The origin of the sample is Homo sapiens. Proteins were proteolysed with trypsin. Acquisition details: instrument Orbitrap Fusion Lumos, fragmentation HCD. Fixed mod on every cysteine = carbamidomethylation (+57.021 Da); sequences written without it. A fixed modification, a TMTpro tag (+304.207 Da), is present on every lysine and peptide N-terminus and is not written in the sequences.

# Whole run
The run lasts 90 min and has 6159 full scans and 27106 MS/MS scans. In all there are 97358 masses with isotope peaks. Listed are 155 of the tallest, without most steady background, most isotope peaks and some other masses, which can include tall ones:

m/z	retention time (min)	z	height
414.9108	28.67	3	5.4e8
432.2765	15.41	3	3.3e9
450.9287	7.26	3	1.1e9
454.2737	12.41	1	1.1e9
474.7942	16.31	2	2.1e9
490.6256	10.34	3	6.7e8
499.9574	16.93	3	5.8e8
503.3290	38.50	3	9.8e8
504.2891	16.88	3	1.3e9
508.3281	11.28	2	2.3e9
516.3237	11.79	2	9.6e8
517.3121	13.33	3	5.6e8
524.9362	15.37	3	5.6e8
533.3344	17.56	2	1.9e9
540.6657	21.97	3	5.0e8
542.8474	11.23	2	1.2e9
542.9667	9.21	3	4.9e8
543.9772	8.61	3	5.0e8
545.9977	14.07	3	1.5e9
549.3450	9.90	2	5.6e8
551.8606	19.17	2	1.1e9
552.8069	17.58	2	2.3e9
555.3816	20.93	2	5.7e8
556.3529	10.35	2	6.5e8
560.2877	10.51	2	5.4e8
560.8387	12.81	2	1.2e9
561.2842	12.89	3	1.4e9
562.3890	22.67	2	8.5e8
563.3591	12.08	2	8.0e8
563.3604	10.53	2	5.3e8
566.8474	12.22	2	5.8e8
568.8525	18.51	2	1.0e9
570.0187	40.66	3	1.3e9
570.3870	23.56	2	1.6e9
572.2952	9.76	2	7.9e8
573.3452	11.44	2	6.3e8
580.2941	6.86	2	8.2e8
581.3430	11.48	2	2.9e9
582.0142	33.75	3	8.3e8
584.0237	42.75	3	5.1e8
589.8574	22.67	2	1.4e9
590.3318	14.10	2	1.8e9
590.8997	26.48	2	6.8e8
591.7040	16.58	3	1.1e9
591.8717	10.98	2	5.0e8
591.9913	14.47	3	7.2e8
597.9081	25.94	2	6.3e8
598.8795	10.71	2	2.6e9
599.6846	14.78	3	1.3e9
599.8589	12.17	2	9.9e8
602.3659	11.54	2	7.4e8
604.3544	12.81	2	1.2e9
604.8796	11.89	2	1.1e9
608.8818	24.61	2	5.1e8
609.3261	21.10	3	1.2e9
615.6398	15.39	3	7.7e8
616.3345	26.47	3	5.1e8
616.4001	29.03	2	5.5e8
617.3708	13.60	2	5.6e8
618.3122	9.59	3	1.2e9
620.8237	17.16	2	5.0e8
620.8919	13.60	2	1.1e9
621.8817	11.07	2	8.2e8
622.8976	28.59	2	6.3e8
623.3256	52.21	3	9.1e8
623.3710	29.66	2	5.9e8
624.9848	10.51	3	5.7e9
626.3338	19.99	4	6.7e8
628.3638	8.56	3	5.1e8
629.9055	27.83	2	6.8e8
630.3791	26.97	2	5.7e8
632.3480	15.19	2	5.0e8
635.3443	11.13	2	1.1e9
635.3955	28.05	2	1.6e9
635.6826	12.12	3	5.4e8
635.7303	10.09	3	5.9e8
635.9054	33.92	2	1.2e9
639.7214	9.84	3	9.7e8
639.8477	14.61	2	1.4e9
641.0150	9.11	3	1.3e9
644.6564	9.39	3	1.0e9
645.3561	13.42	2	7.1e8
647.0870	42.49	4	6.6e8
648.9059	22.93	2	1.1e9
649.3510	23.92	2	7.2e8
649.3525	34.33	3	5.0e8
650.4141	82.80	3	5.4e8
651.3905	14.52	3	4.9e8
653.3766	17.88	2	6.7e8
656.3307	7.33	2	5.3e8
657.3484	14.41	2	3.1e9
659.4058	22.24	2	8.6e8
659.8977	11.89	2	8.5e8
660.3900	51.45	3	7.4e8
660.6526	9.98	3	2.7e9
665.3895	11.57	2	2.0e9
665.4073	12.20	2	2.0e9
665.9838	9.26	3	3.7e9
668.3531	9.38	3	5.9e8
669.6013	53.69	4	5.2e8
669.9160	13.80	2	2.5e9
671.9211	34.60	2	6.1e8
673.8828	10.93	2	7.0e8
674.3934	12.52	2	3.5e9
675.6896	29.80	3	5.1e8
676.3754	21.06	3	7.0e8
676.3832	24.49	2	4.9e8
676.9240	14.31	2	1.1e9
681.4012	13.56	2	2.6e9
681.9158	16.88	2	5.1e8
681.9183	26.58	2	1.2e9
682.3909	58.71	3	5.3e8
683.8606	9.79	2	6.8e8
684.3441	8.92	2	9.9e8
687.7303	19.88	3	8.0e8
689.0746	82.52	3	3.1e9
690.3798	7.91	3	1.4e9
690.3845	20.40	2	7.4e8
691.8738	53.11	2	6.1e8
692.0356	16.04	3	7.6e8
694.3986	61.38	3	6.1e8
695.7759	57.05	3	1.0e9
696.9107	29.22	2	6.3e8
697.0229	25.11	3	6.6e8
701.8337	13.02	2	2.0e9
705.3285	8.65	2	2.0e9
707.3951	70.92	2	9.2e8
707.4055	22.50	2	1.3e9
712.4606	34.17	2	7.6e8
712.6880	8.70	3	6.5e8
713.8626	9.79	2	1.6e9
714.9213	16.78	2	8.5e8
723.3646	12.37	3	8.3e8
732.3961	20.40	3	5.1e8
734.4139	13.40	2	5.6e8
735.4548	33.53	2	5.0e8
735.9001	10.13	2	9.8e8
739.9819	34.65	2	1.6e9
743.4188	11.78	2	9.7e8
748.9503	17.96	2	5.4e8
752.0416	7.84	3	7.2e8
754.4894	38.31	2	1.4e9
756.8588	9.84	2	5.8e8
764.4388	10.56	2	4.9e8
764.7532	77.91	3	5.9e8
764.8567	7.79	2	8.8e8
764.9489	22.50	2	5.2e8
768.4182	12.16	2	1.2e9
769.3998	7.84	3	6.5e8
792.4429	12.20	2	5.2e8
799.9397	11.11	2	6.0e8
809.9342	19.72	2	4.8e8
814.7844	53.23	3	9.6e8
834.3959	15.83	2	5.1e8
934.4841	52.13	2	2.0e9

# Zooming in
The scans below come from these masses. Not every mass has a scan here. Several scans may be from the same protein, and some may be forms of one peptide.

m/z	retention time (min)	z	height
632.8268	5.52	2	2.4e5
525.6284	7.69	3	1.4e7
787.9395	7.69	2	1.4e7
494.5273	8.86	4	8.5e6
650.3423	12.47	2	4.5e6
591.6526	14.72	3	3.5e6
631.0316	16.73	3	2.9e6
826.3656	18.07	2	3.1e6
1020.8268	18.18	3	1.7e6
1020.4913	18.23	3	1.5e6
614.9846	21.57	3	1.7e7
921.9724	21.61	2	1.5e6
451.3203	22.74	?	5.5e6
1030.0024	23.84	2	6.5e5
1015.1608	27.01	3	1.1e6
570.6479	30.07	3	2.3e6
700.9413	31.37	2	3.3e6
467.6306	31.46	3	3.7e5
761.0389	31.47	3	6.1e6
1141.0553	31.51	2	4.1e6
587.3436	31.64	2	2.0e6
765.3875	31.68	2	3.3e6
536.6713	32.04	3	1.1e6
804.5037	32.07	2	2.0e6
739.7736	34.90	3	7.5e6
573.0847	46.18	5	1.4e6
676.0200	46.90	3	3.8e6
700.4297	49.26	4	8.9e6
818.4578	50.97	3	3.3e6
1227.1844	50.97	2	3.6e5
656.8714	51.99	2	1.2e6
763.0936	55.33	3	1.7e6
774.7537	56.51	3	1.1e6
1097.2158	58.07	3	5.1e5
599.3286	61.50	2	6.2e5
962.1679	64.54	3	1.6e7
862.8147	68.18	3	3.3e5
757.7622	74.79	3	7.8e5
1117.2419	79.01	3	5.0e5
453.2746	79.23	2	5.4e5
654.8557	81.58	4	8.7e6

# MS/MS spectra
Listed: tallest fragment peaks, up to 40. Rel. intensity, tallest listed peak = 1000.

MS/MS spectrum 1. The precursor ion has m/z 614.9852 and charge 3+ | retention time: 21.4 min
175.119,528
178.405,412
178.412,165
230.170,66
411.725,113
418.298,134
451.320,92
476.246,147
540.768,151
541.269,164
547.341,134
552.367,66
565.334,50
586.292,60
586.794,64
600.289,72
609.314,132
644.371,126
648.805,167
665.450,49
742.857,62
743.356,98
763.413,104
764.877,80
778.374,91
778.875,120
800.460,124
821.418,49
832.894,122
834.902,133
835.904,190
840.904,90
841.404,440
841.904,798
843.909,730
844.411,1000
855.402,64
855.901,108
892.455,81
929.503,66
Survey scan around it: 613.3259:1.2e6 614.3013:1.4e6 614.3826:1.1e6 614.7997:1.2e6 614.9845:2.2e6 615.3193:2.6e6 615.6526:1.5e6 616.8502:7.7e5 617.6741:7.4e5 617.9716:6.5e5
Assigned peaks:
| m/z | ion |
|---|---|
| 175.119 | y1 |
| 648.805 | y12(2+) |
| 541.269 | y10(2+) isotope |
| 540.768 | y10(2+) |
| 476.246 | y9(2+) |
| 418.298 | b1 |
| 547.341 | b2 |
| 644.371 | y6 |
| 800.460 | y8 |
| 763.413 | b4 |
| 892.455 | b5 |
Assignment: LESEEEGVPSTAIR plus a sodium ion in place of a proton (+21.982 Da), site not determined
Probability correct: 90%

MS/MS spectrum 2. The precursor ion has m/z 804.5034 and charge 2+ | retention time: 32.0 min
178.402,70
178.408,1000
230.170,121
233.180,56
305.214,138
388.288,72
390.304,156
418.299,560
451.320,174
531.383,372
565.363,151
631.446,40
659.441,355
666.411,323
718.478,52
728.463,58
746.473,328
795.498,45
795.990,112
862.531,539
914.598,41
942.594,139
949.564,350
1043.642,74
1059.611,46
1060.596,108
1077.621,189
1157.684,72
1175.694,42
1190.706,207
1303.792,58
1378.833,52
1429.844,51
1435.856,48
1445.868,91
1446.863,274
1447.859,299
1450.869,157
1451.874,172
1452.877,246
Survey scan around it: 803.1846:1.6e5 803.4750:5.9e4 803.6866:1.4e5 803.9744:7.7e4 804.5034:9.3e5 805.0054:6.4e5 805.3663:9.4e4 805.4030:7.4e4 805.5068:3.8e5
Assigned peaks:
| m/z | ion |
|---|---|
| 418.299 | b1 |
| 862.531 | y5 |
| 531.383 | b2 |
| 659.441 | b3 |
| 949.564 | y6 |
| 746.473 | b4 |
| 666.411 | y3 |
| 1190.706 | y8 |
| 1077.621 | y7 |
| 451.320 | y1 |
| 390.304 | a1 |
| 565.363 | y2 |
| 942.594 | b6 |
| 305.214 | cleaved tag |
| 795.990 | p-NH3(2+) |
| 1060.596 | y7-NH3 |
| 1043.642 | b7 |
| 1157.684 | b8 |
| 728.463 | b4-H2O |
| 718.478 | a4 |
| 1059.611 | y7-H2O |
| 795.498 | p-H2O(2+) |
| 914.598 | a6 |
| 631.446 | a3 |
Assignment: LIQSPVTNK
Probability correct: 99%

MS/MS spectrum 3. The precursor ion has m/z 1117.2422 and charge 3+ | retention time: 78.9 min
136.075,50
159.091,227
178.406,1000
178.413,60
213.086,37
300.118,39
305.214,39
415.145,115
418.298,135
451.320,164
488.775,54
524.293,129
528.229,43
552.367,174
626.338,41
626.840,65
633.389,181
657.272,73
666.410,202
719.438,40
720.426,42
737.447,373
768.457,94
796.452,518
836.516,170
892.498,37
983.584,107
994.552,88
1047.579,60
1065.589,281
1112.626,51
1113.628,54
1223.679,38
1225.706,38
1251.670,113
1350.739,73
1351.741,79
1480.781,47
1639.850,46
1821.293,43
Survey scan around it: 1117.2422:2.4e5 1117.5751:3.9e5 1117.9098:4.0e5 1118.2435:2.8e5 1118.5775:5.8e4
Assigned peaks:
| m/z | ion |
|---|---|
| 796.452 | b4 |
| 737.447 | y4 |
| 1065.589 | b7 |
| 159.091 | imm(W) |
| 666.410 | y3 |
| 633.389 | b3 |
| 552.367 | y2 |
| 836.516 | y5 |
| 451.320 | y1 |
| 418.298 | b1 |
| 415.145 | PDSD internal |
| 1251.670 | b8 |
| 983.584 | y6 |
| 768.457 | a4 |
| 994.552 | b6 |
| 1351.741 | b9 isotope |
| 1350.739 | b9 |
| 657.272 | PDSDLE internal |
| 1047.579 | b7-H2O |
| 1113.628 | y7 isotope |
| 1112.626 | y7 |
| 136.075 | imm(Y) |
| 1639.850 | y12 |
| 528.229 | PDSDL internal |
| 720.426 | y4-NH3 |
| 719.438 | y4-H2O |
| 305.214 | cleaved tag |
| 300.118 | SPD internal |
| 1223.679 | a8 |
| 1225.706 | y8 |
| 213.086 | PD internal |
Assignment: ITNYPTAWVEGSSPDSDLEFVANTK
Probability correct: 99%

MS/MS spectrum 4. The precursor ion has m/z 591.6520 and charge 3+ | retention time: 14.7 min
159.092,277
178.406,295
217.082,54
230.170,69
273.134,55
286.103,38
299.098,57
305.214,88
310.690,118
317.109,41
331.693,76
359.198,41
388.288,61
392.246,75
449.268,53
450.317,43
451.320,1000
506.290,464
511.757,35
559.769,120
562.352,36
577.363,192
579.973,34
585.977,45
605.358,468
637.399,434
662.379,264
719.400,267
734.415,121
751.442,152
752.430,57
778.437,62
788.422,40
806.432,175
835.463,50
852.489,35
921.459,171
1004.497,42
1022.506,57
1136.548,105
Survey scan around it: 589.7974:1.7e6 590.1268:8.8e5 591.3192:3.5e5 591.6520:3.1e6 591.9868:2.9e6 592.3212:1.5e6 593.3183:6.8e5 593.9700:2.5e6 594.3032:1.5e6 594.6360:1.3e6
Assigned peaks:
| m/z | ion |
|---|---|
| 451.320 | y1 |
| 605.358 | b4 |
| 506.290 | b3 |
| 637.399 | y2 |
| 159.092 | imm(W) |
| 719.400 | b6 |
| 662.379 | b5 |
| 577.363 | a4 |
| 806.432 | b7 |
| 921.459 | b8 |
| 751.442 | y3 |
| 734.415 | y3-NH3 |
| 310.690 | y2-NH3(2+) |
| 1136.548 | b10 |
| 305.214 | cleaved tag |
| 392.246 | b1 |
| 778.437 | a7 |
| 1022.506 | b9 |
| 217.082 | N[Deamidated]T internal |
| 449.268 | b2 |
| 835.463 | y4-NH3 |
| 585.977 | p-NH3(3+) |
| 1004.497 | b9-H2O |
| 317.109 | GGSN[Deamidated] internal |
| 788.422 | b7-H2O |
| 852.489 | y4 |
Assignment: SGGVGGSN[Deamidated]TNWK
Probability correct: 99%

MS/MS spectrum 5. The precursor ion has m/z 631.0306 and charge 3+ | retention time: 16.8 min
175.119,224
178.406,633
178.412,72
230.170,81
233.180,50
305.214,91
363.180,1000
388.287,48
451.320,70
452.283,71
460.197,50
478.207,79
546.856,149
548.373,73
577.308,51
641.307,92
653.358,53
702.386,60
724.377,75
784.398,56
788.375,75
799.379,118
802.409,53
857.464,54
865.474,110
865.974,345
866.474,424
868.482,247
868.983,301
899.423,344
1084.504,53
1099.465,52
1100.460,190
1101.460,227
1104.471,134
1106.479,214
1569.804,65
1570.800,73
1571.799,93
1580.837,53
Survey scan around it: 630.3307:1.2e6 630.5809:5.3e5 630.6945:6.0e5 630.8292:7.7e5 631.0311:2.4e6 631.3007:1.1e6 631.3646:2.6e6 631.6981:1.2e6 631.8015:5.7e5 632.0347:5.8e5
Assigned peaks:
| m/z | ion |
|---|---|
| 175.119 | y1 |
| 546.856 | y7(2+) |
| 799.379 | b4 |
| 305.214 | cleaved tag |
| 702.386 | b7(2+) |
Assignment: SYEDATKITVR
Probability correct: 90%

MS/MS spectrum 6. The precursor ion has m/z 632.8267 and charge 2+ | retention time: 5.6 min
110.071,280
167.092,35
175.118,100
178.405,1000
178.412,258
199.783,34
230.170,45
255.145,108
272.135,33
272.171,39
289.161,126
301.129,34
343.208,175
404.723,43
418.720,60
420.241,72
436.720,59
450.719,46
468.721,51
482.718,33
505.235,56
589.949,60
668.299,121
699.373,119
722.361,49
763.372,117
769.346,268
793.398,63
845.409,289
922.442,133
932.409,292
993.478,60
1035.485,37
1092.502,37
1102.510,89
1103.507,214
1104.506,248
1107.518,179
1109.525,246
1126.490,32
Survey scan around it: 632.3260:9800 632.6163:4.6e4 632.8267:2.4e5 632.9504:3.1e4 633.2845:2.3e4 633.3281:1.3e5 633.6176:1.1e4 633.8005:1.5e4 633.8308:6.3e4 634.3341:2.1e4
Assigned peaks:
| m/z | ion |
|---|---|
| 845.409 | y9 |
| 343.208 | y3 |
| 922.442 | b7 |
| 255.145 | y2-NH3 |
| 175.118 | y1 |
| 420.241 | b1 |
| 793.398 | b6 |
| 993.478 | b8 |
| 722.361 | b5 |
| 272.171 | y2 |
Assignment: DSGSAAEAPR
Probability correct: 99%

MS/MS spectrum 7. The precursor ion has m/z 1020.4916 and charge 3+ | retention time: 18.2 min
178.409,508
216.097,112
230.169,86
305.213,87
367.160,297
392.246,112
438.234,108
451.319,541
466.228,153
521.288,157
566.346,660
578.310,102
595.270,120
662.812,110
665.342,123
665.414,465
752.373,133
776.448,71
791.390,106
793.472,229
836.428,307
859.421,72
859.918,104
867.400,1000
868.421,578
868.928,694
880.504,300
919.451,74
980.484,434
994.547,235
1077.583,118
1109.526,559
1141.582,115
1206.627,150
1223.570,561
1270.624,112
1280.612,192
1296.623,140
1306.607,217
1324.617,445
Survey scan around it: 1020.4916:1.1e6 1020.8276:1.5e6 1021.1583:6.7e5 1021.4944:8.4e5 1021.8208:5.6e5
Assigned peaks:
| m/z | ion |
|---|---|
| 867.400 | b6 |
| 868.928 | y13(2+) isotope |
| 566.346 | y2 |
| 868.421 | y13(2+) |
| 1223.570 | b9 |
| 1109.526 | b8 |
| 451.319 | y1 |
| 665.414 | y3 |
| 1324.617 | b10 |
| 980.484 | b7 |
| 836.428 | y13-CH4SO(2+) |
| 880.504 | y5 |
| 367.160 | PGPD internal |
| 994.547 | y6 |
| 793.472 | y4 |
| 1306.607 | b10-H2O |
| 521.288 | b2 |
| 466.228 | PGPDV internal |
| 1206.627 | y8-CH4SO |
| 1296.623 | a10 |
| 752.373 | b5 |
| 665.342 | b4 |
| 595.270 | PGPDVE internal |
| 1077.583 | y7-CH4SO |
| 1141.582 | y7 |
| 216.097 | NT internal |
| 392.246 | b1 |
| 1270.624 | y8 |
| 791.390 | y11(2+) |
| 859.918 | y13-NH3(2+) |
| 578.310 | b3 |
| 305.213 | cleaved tag |
| 859.421 | y13-H2O(2+) |
| 776.448 | y4-NH3 |
Assignment: SEGSSDLENTPGPDVEM[Oxidation]NSQVDK
Probability correct: 99%

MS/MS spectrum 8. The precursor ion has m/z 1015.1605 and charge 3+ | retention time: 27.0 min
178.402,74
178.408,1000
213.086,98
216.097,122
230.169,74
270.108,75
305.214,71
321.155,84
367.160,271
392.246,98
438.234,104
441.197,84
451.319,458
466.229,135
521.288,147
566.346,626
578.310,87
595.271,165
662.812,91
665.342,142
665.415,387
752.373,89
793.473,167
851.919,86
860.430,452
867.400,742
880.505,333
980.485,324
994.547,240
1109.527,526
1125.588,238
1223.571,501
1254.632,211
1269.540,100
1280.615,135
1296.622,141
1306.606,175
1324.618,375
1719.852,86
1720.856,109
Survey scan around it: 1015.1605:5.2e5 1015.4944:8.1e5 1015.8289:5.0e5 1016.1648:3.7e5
Compared with scan 7, the neutral mass is about 15.99 Da lighter. Recurring here: that scan's b9, b10, y1, y2, y3, y4, y5 and y6. Shifted by that mass, divided by the ion's charge: scan 7's y7 to 1125.588, y8 to 1254.632, y13(2+) to 860.430.
Assigned peaks:
| m/z | ion |
|---|---|
| 867.400 | b6 |
| 566.346 | y2 |
| 1109.527 | b8 |
| 1223.571 | b9 |
| 451.319 | y1 |
| 860.430 | y13(2+) |
| 665.415 | y3 |
| 1324.618 | b10 |
| 880.505 | y5 |
| 980.485 | b7 |
| 367.160 | PGPD internal |
| 994.547 | y6 |
| 1125.588 | y7 |
| 1254.632 | y8 |
| 1306.606 | b10-H2O |
| 793.473 | y4 |
| 595.271 | PGPDVE internal |
| 521.288 | b2 |
| 665.342 | b4 |
| 1296.622 | a10 |
| 466.229 | PGPDV internal |
| 216.097 | NT internal |
| 1720.856 | y13 isotope |
| 392.246 | b1 |
| 213.086 | PD internal |
| 752.373 | b5 |
| 578.310 | b3 |
| 1719.852 | y13 |
| 851.919 | y13-NH3(2+) |
| 441.197 | PDVE internal |
| 270.108 | GPD internal |
| 305.214 | cleaved tag |
Assignment: SEGSSDLENTPGPDVEMNSQVDK
Probability correct: 99%

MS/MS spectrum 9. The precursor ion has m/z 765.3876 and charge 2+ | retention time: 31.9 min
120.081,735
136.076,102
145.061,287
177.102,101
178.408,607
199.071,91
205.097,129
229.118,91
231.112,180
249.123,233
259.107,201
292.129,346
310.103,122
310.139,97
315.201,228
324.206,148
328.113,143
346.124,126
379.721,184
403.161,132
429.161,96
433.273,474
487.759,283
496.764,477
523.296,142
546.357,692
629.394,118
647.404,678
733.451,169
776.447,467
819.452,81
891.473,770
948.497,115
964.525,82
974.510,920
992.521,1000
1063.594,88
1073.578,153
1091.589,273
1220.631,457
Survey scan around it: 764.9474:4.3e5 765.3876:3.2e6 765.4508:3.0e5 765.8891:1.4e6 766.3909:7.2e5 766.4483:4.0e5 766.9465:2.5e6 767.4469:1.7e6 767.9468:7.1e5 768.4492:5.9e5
Assigned peaks:
| m/z | ion |
|---|---|
| 992.521 | b6 |
| 974.510 | b6-H2O |
| 891.473 | b5 |
| 120.081 | imm(F) |
| 546.357 | b2 |
| 647.404 | b3 |
| 433.273 | b1 |
| 776.447 | b4 |
| 1220.631 | b8 |
| 292.129 | y3-H2O |
| 145.061 | y2-H2O |
| 1091.589 | b7 |
| 1073.578 | b7-H2O |
| 328.113 | TED-H2O internal |
| 205.097 | FG internal |
| 346.124 | TED internal |
| 629.394 | b3-H2O |
| 177.102 | FG-CO internal |
| 310.139 | y3 |
| 229.118 | VE internal |
| 1063.594 | a7 |
| 964.525 | a6 |
Assignment: QITEDTVEFGS
Probability correct: 99%

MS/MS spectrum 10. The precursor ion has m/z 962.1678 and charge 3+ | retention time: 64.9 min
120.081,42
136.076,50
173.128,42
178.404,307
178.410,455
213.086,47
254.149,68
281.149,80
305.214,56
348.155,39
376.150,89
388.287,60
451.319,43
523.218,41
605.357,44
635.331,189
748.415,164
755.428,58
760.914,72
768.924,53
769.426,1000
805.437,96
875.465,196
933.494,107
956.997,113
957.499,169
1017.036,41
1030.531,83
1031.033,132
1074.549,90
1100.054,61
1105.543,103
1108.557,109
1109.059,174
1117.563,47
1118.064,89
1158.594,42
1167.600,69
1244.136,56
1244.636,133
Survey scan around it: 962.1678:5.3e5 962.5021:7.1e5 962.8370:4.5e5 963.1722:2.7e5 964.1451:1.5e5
Assigned peaks:
| m/z | ion |
|---|---|
| 769.426 | b9(2+) |
| 875.465 | b11(2+) |
| 635.331 | b3 |
| 1109.059 | b15-NH3(2+) |
| 957.499 | b12(2+) isotope |
| 748.415 | b4 |
| 1244.636 | b18-NH3(2+) |
| 1031.033 | b13(2+) isotope |
| 956.997 | b12(2+) |
| 1108.557 | b15-H2O(2+) |
| 933.494 | b6 |
| 1105.543 | b8 |
| 805.437 | b5 |
| 1118.064 | b15(2+) isotope |
| 376.150 | PDY internal |
| 1030.531 | b13(2+) |
| 281.149 | y2 |
| 760.914 | b9-NH3(2+) |
| 1244.136 | b18-H2O(2+) |
| 305.214 | cleaved tag |
| 136.076 | imm(Y) |
| 1117.563 | b15(2+) |
| 213.086 | PD internal |
| 605.357 | GDK internal |
| 1158.594 | b16-NH3(2+) |
| 120.081 | imm(F) |
| 523.218 | PDYF internal |
Assignment: SENLGQGDKPDYFSSVATVVY
Probability correct: 99%

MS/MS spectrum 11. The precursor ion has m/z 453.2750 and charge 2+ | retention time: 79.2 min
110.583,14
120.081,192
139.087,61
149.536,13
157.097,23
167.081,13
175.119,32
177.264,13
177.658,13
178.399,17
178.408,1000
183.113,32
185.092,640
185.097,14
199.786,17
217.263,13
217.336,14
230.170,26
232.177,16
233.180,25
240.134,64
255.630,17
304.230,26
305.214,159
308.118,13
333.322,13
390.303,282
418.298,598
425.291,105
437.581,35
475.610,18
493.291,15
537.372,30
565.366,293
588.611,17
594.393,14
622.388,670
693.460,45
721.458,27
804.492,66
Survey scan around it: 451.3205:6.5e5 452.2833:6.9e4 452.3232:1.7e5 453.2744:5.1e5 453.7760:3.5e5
Assigned peaks: none made
Assignment: no reliable match

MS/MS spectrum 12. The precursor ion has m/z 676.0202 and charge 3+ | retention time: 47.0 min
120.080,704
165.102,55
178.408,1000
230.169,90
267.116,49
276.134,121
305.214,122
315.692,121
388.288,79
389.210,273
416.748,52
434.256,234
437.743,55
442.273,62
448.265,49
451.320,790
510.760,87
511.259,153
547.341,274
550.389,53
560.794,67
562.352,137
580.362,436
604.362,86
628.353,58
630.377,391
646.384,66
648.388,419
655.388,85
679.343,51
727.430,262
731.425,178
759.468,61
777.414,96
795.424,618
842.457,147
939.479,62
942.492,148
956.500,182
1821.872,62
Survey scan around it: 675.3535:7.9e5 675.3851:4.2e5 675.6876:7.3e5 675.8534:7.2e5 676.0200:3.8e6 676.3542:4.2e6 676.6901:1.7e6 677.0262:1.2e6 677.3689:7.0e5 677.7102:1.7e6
Assigned peaks:
| m/z | ion |
|---|---|
| 451.320 | y1 |
| 120.080 | imm(F) |
| 795.424 | b4 |
| 580.362 | y2 |
| 648.388 | b3 |
| 630.377 | b3-H2O |
| 547.341 | b2 |
| 727.430 | y3 |
| 434.256 | b1 |
| 956.500 | y5 |
| 731.425 | b4-CH4SO |
| 942.492 | b5 |
| 842.457 | y4 |
| 562.352 | y2-H2O |
| 305.214 | cleaved tag |
| 276.134 | FQ internal |
| 777.414 | b4-H2O |
| 939.479 | y5-NH3 |
Assignment: ELTM[Oxidation]FQNDFEK
Probability correct: 99%

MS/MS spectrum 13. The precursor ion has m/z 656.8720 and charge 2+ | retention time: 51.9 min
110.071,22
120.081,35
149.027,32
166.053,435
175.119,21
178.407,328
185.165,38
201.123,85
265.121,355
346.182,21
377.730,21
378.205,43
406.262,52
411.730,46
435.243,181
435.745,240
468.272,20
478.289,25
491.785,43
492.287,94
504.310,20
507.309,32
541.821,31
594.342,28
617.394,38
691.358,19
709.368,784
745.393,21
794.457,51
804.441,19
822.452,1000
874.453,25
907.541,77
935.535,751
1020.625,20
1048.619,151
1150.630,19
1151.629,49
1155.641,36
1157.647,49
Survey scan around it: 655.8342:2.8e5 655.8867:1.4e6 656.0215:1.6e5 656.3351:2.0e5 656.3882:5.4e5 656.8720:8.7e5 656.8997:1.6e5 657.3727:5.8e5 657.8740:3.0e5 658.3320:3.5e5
Assigned peaks:
| m/z | ion |
|---|---|
| 822.452 | b5 |
| 709.368 | b4 |
| 935.535 | b6 |
| 166.053 | y1 |
| 265.121 | y2 |
| 1048.619 | b7 |
| 201.123 | y2-CH4SO |
| 907.541 | a6 |
| 406.262 | b1 |
| 794.457 | a5 |
| 378.205 | y3 |
| 507.309 | b2 |
| 594.342 | b3 |
| 1020.625 | a7 |
| 691.358 | b4-H2O |
| 804.441 | b5-H2O |
Assignment: TTSDLLLVM[Oxidation]
Probability correct: 99%

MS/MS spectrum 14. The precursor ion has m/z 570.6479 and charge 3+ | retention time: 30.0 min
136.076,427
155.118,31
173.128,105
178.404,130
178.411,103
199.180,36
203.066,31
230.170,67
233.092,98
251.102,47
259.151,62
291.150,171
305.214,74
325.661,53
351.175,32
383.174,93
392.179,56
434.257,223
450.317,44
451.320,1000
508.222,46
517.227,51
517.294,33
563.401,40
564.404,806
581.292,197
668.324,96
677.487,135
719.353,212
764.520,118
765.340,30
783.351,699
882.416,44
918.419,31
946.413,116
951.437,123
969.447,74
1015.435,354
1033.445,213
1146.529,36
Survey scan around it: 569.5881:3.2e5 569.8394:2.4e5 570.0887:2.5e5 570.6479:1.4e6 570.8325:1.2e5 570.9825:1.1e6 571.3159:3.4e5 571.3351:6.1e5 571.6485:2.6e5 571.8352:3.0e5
Assigned peaks:
| m/z | ion |
|---|---|
| 451.320 | y1 |
| 564.404 | y2 |
| 783.351 | b4 |
| 136.076 | imm(Y) |
| 1015.435 | b6-H2O |
| 434.257 | b1 |
| 1033.445 | b6 |
| 719.353 | b4-CH4SO |
| 581.292 | b2 |
| 677.487 | y3 |
| 764.520 | y4 |
| 946.413 | b5 |
| 233.092 | YS-H2O internal |
| 668.324 | b3 |
| 305.214 | cleaved tag |
| 969.447 | b6-CH4SO |
| 251.102 | YS internal |
| 882.416 | b5-CH4SO |
| 1146.529 | b7 |
| 517.294 | b2-CH4SO |
| 203.066 | SD internal |
| 918.419 | a5 |
| 765.340 | b4-H2O |
Assignment: EM[Oxidation]SDYSLLK
Probability correct: 99%

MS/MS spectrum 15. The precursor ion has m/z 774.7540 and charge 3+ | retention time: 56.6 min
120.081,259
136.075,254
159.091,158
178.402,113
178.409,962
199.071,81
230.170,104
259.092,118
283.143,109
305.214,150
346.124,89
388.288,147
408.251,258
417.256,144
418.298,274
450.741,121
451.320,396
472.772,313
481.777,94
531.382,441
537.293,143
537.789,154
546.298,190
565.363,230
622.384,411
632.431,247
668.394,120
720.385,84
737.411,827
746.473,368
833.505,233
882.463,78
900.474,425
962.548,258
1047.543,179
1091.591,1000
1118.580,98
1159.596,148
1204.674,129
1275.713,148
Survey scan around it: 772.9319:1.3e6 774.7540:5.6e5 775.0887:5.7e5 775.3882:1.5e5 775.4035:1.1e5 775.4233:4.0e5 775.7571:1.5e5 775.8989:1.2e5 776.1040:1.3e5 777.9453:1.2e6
Assigned peaks:
| m/z | ion |
|---|---|
| 1091.591 | b7 |
| 737.411 | y4 |
| 531.382 | b2 |
| 900.474 | y5 |
| 622.384 | y3 |
| 451.320 | y1 |
| 746.473 | b4 |
| 418.298 | b1 |
| 120.081 | imm(F) |
| 962.548 | b6 |
| 136.075 | imm(Y) |
| 632.431 | b3 |
| 833.505 | b5 |
| 565.363 | y2 |
| 1047.543 | y6 |
| 305.214 | cleaved tag |
| 1275.713 | b9 |
| 1204.674 | b8 |
| 450.741 | y5(2+) |
| 259.092 | EE internal |
| 1118.580 | y7 |
| 346.124 | SEE internal |
| 720.385 | y4-NH3 |
Assignment: LITNSEEIAFYN[Deamidated]GNK
Probability correct: 99%

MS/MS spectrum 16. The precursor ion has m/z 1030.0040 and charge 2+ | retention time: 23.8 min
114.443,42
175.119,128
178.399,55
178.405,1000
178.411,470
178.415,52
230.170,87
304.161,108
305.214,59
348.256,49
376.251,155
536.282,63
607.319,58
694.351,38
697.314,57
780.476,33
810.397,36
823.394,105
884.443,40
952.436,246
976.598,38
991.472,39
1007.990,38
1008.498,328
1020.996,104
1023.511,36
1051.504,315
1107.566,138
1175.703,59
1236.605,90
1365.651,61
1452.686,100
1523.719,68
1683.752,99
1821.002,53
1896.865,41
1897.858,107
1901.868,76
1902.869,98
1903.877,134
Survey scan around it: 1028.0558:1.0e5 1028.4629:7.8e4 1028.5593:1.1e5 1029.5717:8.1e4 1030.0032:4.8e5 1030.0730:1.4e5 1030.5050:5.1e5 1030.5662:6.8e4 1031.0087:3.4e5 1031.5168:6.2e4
Assigned peaks:
| m/z | ion |
|---|---|
| 1008.498 | y8 |
| 1051.504 | b7 |
| 952.436 | b6 |
| 376.251 | b1 |
| 1107.566 | y9 |
| 175.119 | y1 |
| 304.161 | y2 |
| 823.394 | b5 |
| 1020.996 | p-H2O(2+) |
| 1452.686 | y12 |
| 1683.752 | y14 |
| 1236.605 | y10 |
| 1523.719 | y13 |
| 536.282 | b2 |
| 1365.651 | y11 |
| 305.214 | cleaved tag |
| 607.319 | b3 |
| 697.314 | y5 |
| 348.256 | a1 |
| 991.472 | y8-NH3 |
| 694.351 | b4 |
| 810.397 | y6 |
| 1023.511 | a7 |
Assignment: ACASEEVPTLTYEER
Probability correct: 99%

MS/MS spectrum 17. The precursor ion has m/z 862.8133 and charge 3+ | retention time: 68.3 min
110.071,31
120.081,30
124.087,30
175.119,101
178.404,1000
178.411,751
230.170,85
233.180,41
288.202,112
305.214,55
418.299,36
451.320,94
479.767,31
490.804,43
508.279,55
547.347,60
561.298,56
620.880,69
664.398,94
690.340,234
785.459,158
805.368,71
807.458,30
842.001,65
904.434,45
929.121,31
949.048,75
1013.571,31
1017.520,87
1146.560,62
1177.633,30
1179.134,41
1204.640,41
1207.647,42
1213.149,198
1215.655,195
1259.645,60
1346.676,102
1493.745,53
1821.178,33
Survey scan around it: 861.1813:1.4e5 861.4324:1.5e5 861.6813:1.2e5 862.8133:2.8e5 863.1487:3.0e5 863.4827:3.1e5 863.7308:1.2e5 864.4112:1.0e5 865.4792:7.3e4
Assigned peaks:
| m/z | ion |
|---|---|
| 690.340 | y6 |
| 785.459 | b9(2+) |
| 288.202 | y2 |
| 1346.676 | y12 |
| 175.119 | y1 |
| 664.398 | b7(2+) |
| 1017.520 | y9 |
| 949.048 | b12(2+) |
| 805.368 | y7 |
| 620.880 | b6(2+) |
| 842.001 | b10(2+) |
| 1146.560 | y10 |
| 1259.645 | y11 |
| 547.347 | b5(2+) |
| 561.298 | y5 |
| 305.214 | cleaved tag |
| 1493.745 | y13 |
| 904.434 | y8 |
| 490.804 | b4(2+) |
| 1013.571 | b13(2+) |
| 120.081 | imm(F) |
Assignment: GEGKLFSLELVDESGEIR
Probability correct: 99%

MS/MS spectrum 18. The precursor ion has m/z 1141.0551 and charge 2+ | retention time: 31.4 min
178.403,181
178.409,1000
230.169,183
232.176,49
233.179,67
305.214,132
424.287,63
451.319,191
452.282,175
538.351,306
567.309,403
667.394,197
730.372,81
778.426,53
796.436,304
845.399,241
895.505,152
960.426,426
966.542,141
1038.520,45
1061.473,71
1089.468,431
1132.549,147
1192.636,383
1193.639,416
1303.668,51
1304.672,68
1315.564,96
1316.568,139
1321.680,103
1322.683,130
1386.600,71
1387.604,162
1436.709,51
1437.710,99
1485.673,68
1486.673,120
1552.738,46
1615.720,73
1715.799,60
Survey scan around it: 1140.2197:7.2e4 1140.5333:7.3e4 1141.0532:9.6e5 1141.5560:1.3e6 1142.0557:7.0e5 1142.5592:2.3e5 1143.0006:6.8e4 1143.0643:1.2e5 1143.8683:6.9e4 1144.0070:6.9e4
Assigned peaks:
| m/z | ion |
|---|---|
| 1089.468 | b6 |
| 960.426 | b5 |
| 1193.639 | y8 isotope |
| 567.309 | b2 |
| 1192.636 | y8 |
| 538.351 | y2 |
| 796.436 | y4 |
| 845.399 | b4 |
| 667.394 | y3 |
| 451.319 | y1 |
| 452.282 | b1 |
| 895.505 | y5 |
| 1132.549 | p-NH3(2+) |
| 966.542 | y6 |
| 1316.568 | b8 isotope |
| 305.214 | cleaved tag |
| 1322.683 | y9 isotope |
| 1486.673 | b10 isotope |
| 1321.680 | y9 |
| 1315.564 | b8 |
| 730.372 | b3 |
| 1061.473 | a6 |
| 1386.600 | b9 |
| 1485.673 | b10 |
| 1304.672 | y9-H2O isotope |
| 424.287 | a1 |
| 778.426 | y4-H2O |
| 1303.668 | y9-H2O |
| 1436.709 | y10 |
Assignment: FDYDDEPEAVEESK
Probability correct: 99%

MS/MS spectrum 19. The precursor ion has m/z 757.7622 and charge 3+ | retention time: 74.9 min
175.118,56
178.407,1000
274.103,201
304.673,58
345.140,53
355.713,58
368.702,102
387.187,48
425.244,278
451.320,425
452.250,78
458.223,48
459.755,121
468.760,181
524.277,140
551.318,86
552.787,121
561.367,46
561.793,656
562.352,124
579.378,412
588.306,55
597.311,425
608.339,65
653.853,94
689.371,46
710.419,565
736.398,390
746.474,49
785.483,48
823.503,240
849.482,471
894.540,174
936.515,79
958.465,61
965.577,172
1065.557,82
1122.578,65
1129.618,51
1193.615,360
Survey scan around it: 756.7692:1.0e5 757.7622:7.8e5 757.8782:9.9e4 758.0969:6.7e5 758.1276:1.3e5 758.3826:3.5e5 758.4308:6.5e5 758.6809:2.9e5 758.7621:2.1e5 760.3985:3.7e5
Assigned peaks:
| m/z | ion |
|---|---|
| 710.419 | y3 |
| 849.482 | b5 |
| 451.320 | y1 |
| 579.378 | y2 |
| 736.398 | b4 |
| 1193.615 | b9 |
| 823.503 | y4 |
| 274.103 | SEG internal |
| 894.540 | y5 |
| 965.577 | y6 |
| 562.352 | y2-NH3 |
| 551.318 | b2 |
| 1065.557 | b7 |
| 936.515 | b6 |
| 452.250 | b1 |
| 1122.578 | b8 |
| 608.339 | b3 |
| 355.713 | y3(2+) |
| 345.140 | SEGA internal |
| 1129.618 | b9-CH4SO |
| 458.223 | QLSE internal |
| 785.483 | b5-CH4SO |
| 387.187 | LSEG internal |
| 561.367 | y2-H2O |
Assignment: M[Oxidation]VGQLSEGAIAAIMQK
Probability correct: 99%

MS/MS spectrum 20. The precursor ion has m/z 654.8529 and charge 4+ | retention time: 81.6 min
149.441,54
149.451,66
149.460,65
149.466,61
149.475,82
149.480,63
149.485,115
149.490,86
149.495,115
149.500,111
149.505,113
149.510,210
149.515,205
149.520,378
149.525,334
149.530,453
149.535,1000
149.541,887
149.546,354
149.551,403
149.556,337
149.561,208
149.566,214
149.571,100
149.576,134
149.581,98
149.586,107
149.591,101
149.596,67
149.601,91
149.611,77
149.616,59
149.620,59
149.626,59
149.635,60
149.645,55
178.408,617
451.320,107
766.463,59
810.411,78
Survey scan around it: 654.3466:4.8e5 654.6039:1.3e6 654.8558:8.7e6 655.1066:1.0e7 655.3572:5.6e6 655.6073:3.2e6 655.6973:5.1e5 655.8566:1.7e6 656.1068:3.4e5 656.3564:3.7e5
Assigned peaks:
| m/z | ion |
|---|---|
| 451.320 | y1 |
| 810.411 | b4 |
| 766.463 | y4 |
Assignment: GWFDAEGQALDGVSISDLK
Probability correct: 60%
Other possibilities: another sequence or form - 40%

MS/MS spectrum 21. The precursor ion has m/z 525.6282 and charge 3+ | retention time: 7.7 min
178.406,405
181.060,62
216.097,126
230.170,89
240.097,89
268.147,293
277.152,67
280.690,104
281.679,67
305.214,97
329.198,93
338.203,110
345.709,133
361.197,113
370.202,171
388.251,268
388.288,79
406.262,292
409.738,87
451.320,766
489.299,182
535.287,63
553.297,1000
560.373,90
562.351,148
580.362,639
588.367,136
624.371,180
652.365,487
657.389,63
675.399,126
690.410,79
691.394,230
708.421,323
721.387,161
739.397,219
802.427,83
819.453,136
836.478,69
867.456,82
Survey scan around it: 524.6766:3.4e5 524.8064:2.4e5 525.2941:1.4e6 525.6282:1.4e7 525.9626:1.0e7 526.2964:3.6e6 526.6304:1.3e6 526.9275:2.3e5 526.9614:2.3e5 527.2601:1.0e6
Assigned peaks:
| m/z | ion |
|---|---|
| 553.297 | b2 |
| 451.320 | y1 |
| 580.362 | y2 |
| 652.365 | b3 |
| 708.421 | y3 |
| 406.262 | b1 |
| 691.394 | y3-NH3 |
| 739.397 | b4 |
| 489.299 | b2-CH4SO |
| 624.371 | a3 |
| 721.387 | b4-H2O |
| 562.351 | y2-H2O |
| 588.367 | b3-CH4SO |
| 819.453 | y4-NH3 |
| 345.709 | y3-H2O(2+) |
| 216.097 | SQ internal |
| 675.399 | b4-CH4SO |
| 305.214 | cleaved tag |
| 409.738 | y4-H2O(2+) |
| 867.456 | b5 |
| 690.410 | y3-H2O |
| 836.478 | y4 |
| 281.679 | y2-H2O(2+) |
| 535.287 | b2-H2O |
Assignment: TM[Oxidation]VSQQEK
Probability correct: 99%

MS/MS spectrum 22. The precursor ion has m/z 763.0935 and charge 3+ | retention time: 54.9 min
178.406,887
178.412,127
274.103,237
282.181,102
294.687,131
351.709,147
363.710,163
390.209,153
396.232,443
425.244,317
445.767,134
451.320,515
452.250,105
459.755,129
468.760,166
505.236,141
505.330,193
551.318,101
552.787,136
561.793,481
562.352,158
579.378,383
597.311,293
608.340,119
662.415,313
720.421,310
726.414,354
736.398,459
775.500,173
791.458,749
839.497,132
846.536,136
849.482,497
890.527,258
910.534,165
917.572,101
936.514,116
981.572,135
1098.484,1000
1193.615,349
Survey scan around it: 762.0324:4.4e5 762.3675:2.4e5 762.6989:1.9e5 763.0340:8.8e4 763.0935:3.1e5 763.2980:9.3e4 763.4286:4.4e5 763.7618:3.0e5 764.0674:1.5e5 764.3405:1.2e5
Relative to scan 19, this peptide measures about 15.99 Da heavier. Shared peaks include scan 19's b2, b3, b4, b5, b6, b9, y1 and y2. Moved by the same mass, divided by the ion's charge: that scan's y3 to 726.414, y3(2+) to 363.710, y4 to 839.497, y5 to 910.534, y6 to 981.572.
Assigned peaks:
| m/z | ion |
|---|---|
| 451.320 | y1 |
| 849.482 | b5 |
| 736.398 | b4 |
| 579.378 | y2 |
| 726.414 | y3 |
| 1193.615 | b9 |
| 662.415 | y3-CH4SO |
| 274.103 | SEG internal |
| 775.500 | y4-CH4SO |
| 910.534 | y5 |
| 363.710 | y3(2+) |
| 562.352 | y2-NH3 |
| 846.536 | y5-CH4SO |
| 981.572 | y6 |
| 839.497 | y4 |
| 608.340 | b3 |
| 936.514 | b6 |
| 452.250 | b1 |
| 551.318 | b2 |
| 917.572 | y6-CH4SO |
Assignment: M[Oxidation]VGQLSEGAIAAIM[Oxidation]QK
Probability correct: 99%

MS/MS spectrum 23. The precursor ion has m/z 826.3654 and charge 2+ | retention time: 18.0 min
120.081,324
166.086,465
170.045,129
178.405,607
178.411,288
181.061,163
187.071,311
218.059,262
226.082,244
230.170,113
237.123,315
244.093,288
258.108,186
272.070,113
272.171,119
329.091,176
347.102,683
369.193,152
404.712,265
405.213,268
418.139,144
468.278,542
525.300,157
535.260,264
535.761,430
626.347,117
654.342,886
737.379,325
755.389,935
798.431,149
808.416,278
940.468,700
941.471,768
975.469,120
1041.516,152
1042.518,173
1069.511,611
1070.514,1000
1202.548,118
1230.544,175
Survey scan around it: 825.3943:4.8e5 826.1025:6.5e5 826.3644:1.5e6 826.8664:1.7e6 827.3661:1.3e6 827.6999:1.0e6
Assigned peaks: none made
Assignment: none found

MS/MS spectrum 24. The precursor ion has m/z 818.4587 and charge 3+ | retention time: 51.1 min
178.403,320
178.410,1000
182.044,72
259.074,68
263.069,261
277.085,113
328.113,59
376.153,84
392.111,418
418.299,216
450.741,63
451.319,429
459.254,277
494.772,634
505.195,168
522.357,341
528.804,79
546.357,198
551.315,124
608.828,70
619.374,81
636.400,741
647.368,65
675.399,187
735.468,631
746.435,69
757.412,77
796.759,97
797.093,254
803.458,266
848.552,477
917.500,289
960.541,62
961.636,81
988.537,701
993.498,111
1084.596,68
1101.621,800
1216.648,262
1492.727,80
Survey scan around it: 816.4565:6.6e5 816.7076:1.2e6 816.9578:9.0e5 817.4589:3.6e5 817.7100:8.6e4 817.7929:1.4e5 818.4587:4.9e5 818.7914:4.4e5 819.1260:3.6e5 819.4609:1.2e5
Assigned peaks:
| m/z | ion |
|---|---|
| 1101.621 | b7 |
| 636.400 | y3 |
| 988.537 | b6 |
| 735.468 | y4 |
| 848.552 | y5 |
| 451.319 | y1 |
| 392.111 | DM[Oxidation]E internal |
| 522.357 | y2 |
| 917.500 | b5 |
| 803.458 | b4 |
| 1216.648 | b8 |
| 263.069 | DM[Oxidation] internal |
| 418.299 | b1 |
| 546.357 | b2 |
| 675.399 | b3 |
| 505.195 | IDM[Oxidation]E internal |
| 277.085 | M[Oxidation]E internal |
| 376.153 | IDM[Oxidation] internal |
| 619.374 | y3-NH3 |
| 961.636 | y6 |
| 1492.727 | b10 |
| 259.074 | M[Oxidation]E-H2O internal |
| 1084.596 | b7-NH3 |
| 960.541 | a6 |
Assignment: LQEQNAIDM[Oxidation]EIIVNAK
Probability correct: 99%

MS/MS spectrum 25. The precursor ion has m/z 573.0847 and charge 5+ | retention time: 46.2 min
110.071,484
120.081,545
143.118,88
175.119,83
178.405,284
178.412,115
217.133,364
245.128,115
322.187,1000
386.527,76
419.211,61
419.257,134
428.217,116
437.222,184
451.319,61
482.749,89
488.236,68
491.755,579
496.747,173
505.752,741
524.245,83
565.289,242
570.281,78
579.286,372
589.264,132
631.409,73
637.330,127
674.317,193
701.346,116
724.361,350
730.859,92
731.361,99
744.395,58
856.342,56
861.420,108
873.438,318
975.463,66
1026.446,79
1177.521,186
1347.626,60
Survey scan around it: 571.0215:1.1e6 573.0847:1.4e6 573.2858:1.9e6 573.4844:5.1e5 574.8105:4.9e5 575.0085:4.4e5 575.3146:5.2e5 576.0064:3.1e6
Assigned peaks:
| m/z | ion |
|---|---|
| 322.187 | y2 |
| 505.752 | b6(2+) |
| 120.081 | imm(F) |
| 110.071 | imm(H) |
| 579.286 | b7(2+) |
| 217.133 | FP-CO internal |
| 724.361 | y6 |
| 873.438 | b5 |
| 674.317 | y12(2+) |
| 1177.521 | y10 |
| 496.747 | b6-H2O(2+) |
| 419.257 | b1 |
| 589.264 | y10(2+) |
| 637.330 | y5 |
| 701.346 | b9(2+) |
| 428.217 | b5-H2O(2+) |
| 245.128 | FP internal |
| 861.420 | y7 |
| 731.361 | y13(2+) isotope |
| 730.859 | y13(2+) |
| 524.245 | y4 |
| 175.119 | y1 |
| 570.281 | b7-H2O(2+) |
| 386.527 | b7(3+) |
| 488.236 | y8(2+) |
| 975.463 | y8 |
| 1347.626 | y12 |
| 744.395 | b4 |
Assignment: NHTSEHFPFLGISDNHSLSDFR
Probability correct: 99%

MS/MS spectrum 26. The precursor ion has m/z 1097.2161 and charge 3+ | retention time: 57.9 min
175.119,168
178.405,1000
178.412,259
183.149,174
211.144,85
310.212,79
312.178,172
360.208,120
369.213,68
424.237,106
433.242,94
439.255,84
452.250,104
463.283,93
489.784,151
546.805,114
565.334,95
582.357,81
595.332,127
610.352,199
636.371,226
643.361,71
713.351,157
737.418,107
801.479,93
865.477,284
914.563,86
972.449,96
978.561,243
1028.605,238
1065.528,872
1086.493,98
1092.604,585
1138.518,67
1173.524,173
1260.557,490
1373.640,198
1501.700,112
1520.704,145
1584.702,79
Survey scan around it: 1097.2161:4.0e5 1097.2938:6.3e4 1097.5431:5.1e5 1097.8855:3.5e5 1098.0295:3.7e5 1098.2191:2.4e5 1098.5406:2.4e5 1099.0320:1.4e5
Assigned peaks:
| m/z | ion |
|---|---|
| 1092.604 | b7 |
| 1260.557 | y10 |
| 865.477 | b5 |
| 978.561 | b6 |
| 1028.605 | b7-CH4SO |
| 636.371 | b3 |
| 1373.640 | y11 |
| 183.149 | PL-CO internal |
| 1173.524 | y9 |
| 312.178 | y2 |
| 175.119 | y1 |
| 713.351 | y5 |
| 1501.700 | y12 |
| 737.418 | b4 |
| 452.250 | b1 |
| 1086.493 | y8 |
| 972.449 | y7 |
| 565.334 | b2 |
| 801.479 | b5-CH4SO |
| 914.563 | b6-CH4SO |
| 211.144 | PL internal |
| 439.255 | PLVE internal |
| 310.212 | PLV internal |
Assignment: M[Oxidation]LATQLNPLVEEEQLSSNCVCQIHR
Probability correct: 99%

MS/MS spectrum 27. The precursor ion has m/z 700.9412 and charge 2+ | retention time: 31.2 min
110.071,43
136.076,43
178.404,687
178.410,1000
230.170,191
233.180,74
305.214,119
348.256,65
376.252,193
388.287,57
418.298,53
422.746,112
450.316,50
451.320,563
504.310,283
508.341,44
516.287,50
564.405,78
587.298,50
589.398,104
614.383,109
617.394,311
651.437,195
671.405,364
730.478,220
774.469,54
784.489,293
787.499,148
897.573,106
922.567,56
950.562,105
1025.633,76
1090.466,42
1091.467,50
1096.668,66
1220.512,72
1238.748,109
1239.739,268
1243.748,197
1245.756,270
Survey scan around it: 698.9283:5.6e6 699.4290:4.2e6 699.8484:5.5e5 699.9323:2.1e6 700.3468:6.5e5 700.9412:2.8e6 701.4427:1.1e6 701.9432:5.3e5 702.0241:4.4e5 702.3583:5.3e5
Assigned peaks:
| m/z | ion |
|---|---|
| 451.320 | y1 |
| 671.405 | y3 |
| 617.394 | b3 |
| 784.489 | y4 |
| 504.310 | b2 |
| 730.478 | b4 |
| 376.252 | b1 |
| 787.499 | b5 |
| 305.214 | cleaved tag |
| 614.383 | y2 |
| 897.573 | y5 |
| 950.562 | b6 |
| 589.398 | a3 |
| 1025.633 | y6 |
| 348.256 | a1 |
| 922.567 | a6 |
| 136.076 | imm(Y) |
Assignment: AQILGYK
Probability correct: 99%

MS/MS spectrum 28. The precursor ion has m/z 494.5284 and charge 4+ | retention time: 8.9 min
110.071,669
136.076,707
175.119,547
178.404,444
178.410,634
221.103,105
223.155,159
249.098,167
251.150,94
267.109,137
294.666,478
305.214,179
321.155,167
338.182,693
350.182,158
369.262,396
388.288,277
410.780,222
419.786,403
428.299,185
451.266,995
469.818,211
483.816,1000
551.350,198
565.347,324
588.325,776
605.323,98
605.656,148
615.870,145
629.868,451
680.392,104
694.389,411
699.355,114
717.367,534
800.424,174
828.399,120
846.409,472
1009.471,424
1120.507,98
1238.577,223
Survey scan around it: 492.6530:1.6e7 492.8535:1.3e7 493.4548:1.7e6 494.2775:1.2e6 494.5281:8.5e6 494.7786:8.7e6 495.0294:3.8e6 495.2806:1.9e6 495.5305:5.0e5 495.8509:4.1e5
Assigned peaks:
| m/z | ion |
|---|---|
| 483.816 | b3(2+) |
| 451.266 | y3 |
| 588.325 | y4 |
| 136.076 | imm(Y) |
| 338.182 | y2 |
| 110.071 | imm(H) |
| 175.119 | y1 |
| 717.367 | y5 |
| 294.666 | y4(2+) |
| 846.409 | y6 |
| 629.868 | b5(2+) |
| 1009.471 | y7 |
| 694.389 | b6(2+) |
| 419.786 | b2(2+) |
| 369.262 | b1(2+) |
| 565.347 | b4(2+) |
| 1238.577 | y9 |
| 410.780 | b2-H2O(2+) |
| 305.214 | cleaved tag |
| 321.155 | y2-NH3 |
| 249.098 | EH-H2O internal |
| 223.155 | HI-CO internal |
| 350.182 | y5-H2O(2+) |
| 267.109 | EH internal |
| 828.399 | y6-H2O |
| 699.355 | y5-H2O |
| 1120.507 | y8-NH3 |
| 251.150 | HI internal |
Assignment: KTQYEEHIYR
Probability correct: 99%

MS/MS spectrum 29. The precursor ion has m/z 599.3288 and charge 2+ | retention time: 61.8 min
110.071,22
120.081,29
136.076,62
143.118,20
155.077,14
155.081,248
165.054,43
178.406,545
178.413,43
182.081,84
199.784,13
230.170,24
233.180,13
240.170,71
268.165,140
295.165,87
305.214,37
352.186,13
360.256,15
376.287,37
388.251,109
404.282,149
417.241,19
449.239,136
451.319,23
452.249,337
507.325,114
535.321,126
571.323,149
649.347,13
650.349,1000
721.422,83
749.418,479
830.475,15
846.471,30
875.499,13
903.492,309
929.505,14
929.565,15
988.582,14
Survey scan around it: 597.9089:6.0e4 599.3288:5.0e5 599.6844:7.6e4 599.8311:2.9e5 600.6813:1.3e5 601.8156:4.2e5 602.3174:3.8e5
Assigned peaks:
| m/z | ion |
|---|---|
| 650.349 | b3 |
| 749.418 | b4 |
| 903.492 | b6 |
| 155.081 | PG internal |
| 404.282 | b1 |
| 268.165 | PGL internal |
| 449.239 | y4 |
| 535.321 | b2 |
| 507.325 | a2 |
| 295.165 | y2 |
| 182.081 | y1 |
| 721.422 | a4 |
| 136.076 | imm(Y) |
| 376.287 | a1 |
| 305.214 | cleaved tag |
| 846.471 | b5 |
| 352.186 | y3 |
| 875.499 | a6 |
Assignment: VMDVPGLY
Probability correct: 99%

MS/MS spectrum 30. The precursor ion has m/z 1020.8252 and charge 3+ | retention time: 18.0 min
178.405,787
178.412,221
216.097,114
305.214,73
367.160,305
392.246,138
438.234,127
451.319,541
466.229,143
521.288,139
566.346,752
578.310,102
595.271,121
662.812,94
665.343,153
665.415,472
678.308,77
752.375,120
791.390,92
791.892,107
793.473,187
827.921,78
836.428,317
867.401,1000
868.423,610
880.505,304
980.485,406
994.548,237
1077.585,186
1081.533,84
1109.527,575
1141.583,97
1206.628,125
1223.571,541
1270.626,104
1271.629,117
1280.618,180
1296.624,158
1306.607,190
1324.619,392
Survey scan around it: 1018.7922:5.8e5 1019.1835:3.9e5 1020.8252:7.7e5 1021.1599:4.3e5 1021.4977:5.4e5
Assigned peaks:
| m/z | ion |
|---|---|
| 867.401 | b6 |
| 566.346 | y2 |
| 868.423 | y13(2+) |
| 1109.527 | b8 |
| 451.319 | y1 |
| 1223.571 | b9 |
| 665.415 | y3 |
| 980.485 | b7 |
| 1324.619 | b10 |
| 836.428 | y13-CH4SO(2+) |
| 367.160 | PGPD internal |
| 880.505 | y5 |
| 994.548 | y6 |
| 1306.607 | b10-H2O |
| 793.473 | y4 |
| 1077.585 | y7-CH4SO |
| 1296.624 | a10 |
| 665.343 | b4 |
| 466.229 | PGPDV internal |
| 521.288 | b2 |
| 392.246 | b1 |
| 1206.628 | y8-CH4SO |
| 595.271 | PGPDVE internal |
| 752.375 | b5 |
| 1271.629 | y8 isotope |
| 216.097 | NT internal |
| 791.892 | y11(2+) isotope |
| 1270.626 | y8 |
| 578.310 | b3 |
| 1141.583 | y7 |
| 791.390 | y11(2+) |
| 1081.533 | a8 |
| 305.214 | cleaved tag |
Assignment: SEGSSDLENTPGPDVEM[Oxidation]NSQVDK isolated at M+1
Probability correct: 99%

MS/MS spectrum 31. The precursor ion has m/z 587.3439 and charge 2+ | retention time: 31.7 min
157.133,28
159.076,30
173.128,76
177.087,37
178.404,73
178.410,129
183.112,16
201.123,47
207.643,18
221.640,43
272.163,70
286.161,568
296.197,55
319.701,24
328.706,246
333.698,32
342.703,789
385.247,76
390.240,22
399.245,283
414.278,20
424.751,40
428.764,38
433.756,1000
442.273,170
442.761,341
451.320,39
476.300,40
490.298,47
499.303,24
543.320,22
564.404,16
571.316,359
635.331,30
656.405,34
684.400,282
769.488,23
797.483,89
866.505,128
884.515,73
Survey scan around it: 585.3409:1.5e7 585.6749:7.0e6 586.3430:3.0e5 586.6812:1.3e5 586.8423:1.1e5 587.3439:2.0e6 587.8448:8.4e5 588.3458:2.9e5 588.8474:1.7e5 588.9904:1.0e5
Assigned peaks: none made
Assignment: unidentified

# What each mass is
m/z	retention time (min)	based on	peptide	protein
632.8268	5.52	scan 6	DSGSAAEAPR	SCAF4
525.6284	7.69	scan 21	TM[Oxidation]VSQQEK	ABCD3
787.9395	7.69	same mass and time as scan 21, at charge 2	TM[Oxidation]VSQQEK	ABCD3
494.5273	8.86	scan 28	KTQYEEHIYR	SIN3A
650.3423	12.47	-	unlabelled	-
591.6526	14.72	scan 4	SGGVGGSN[Deamidated]TNWK	RPA1
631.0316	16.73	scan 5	SYEDATKITVR	RPA1
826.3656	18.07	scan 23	unlabelled	-
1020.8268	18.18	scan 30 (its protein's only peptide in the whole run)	SEGSSDLENTPGPDVEM[Oxidation]NSQVDK isolated at M+1	MACROD2 (or a close relative) (rests on one peptide)
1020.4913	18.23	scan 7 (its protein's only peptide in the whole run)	SEGSSDLENTPGPDVEM[Oxidation]NSQVDK	MACROD2 (or a close relative) (rests on one peptide)
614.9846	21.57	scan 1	LESEEEGVPSTAIR plus a sodium ion in place of a proton (+21.982 Da), site not determined	CDK1
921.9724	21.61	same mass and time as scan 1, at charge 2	LESEEEGVPSTAIR plus a sodium ion in place of a proton (+21.982 Da), site not determined	CDK1
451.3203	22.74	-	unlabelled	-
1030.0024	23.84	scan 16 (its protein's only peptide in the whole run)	ACASEEVPTLTYEER	LZTR1 (rests on one peptide)
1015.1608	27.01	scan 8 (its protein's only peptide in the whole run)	SEGSSDLENTPGPDVEMNSQVDK	MACROD2 (or a close relative) (rests on one peptide)
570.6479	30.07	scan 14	EM[Oxidation]SDYSLLK	OFD1
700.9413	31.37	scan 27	AQILGYK	OFD1
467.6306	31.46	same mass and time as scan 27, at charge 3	AQILGYK	OFD1
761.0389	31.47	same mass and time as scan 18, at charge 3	FDYDDEPEAVEESK	SCAF4
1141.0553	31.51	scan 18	FDYDDEPEAVEESK	SCAF4
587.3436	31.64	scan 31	unlabelled	-
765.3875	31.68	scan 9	QITEDTVEFGS	ABCD3
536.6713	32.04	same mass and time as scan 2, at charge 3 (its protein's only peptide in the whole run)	LIQSPVTNK	PIGW (rests on one peptide)
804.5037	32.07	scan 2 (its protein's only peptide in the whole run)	LIQSPVTNK	PIGW (rests on one peptide)
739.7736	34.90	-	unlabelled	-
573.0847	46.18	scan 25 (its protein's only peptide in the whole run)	NHTSEHFPFLGISDNHSLSDFR	RANBP17 (rests on one peptide)
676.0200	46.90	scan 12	ELTM[Oxidation]FQNDFEK	OFD1
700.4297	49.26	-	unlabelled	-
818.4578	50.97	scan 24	LQEQNAIDM[Oxidation]EIIVNAK	UGP2
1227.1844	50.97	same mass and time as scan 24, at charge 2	LQEQNAIDM[Oxidation]EIIVNAK	UGP2
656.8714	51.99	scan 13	TTSDLLLVM[Oxidation]	UGP2
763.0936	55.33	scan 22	M[Oxidation]VGQLSEGAIAAIM[Oxidation]QK	RPA1
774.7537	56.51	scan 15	LITNSEEIAFYN[Deamidated]GNK	ABCD3
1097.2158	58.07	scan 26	M[Oxidation]LATQLNPLVEEEQLSSNCVCQIHR	RPA1
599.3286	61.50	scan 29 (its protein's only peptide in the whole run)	VMDVPGLY	FDXR (rests on one peptide)
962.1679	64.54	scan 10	SENLGQGDKPDYFSSVATVVY	RPA1
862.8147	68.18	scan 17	GEGKLFSLELVDESGEIR	RPA1
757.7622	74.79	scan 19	M[Oxidation]VGQLSEGAIAAIMQK	RPA1
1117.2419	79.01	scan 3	ITNYPTAWVEGSSPDSDLEFVANTK	OFD1
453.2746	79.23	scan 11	unlabelled	-
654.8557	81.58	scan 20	GWFDAEGQALDGVSISDLK (uncertain)	RPA1, if the peptide is right

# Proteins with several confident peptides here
- Scans 3, 12, 14 and 27: 4 peptides of Centriole and centriolar satellite protein OFD1 (OFD1, O75665). These scans cover residues 241-251, 433-441, 523-529 and 608-632 of its 1012 residues.
- Scans 4, 5, 10, 17, 19, 22 and 26: 6 peptides of Replication protein A 70 kDa DNA-binding subunit (RPA1, P27694). These scans cover residues 1-16, 57-81, 217-234, 325-335, 432-443 and 450-470 of its 616 residues. Scan 20 may belong here too.
- Scans 6 and 18: 2 peptides of SR-related and CTD-associated factor 4 (SCAF4, O95104). These scans cover residues 265-278 and 1138-1147 of its 1147 residues.
- Scans 9, 15 and 21: 3 peptides of ATP-binding cassette sub-family D member 3 (ABCD3, P28288). These scans cover residues 272-286, 409-416 and 649-659 of its 659 residues.
- Scans 13 and 24: 2 peptides of UTP--glucose-1-phosphate uridylyltransferase (UGP2, Q16851). These scans cover residues 342-357 and 397-405 of its 508 residues.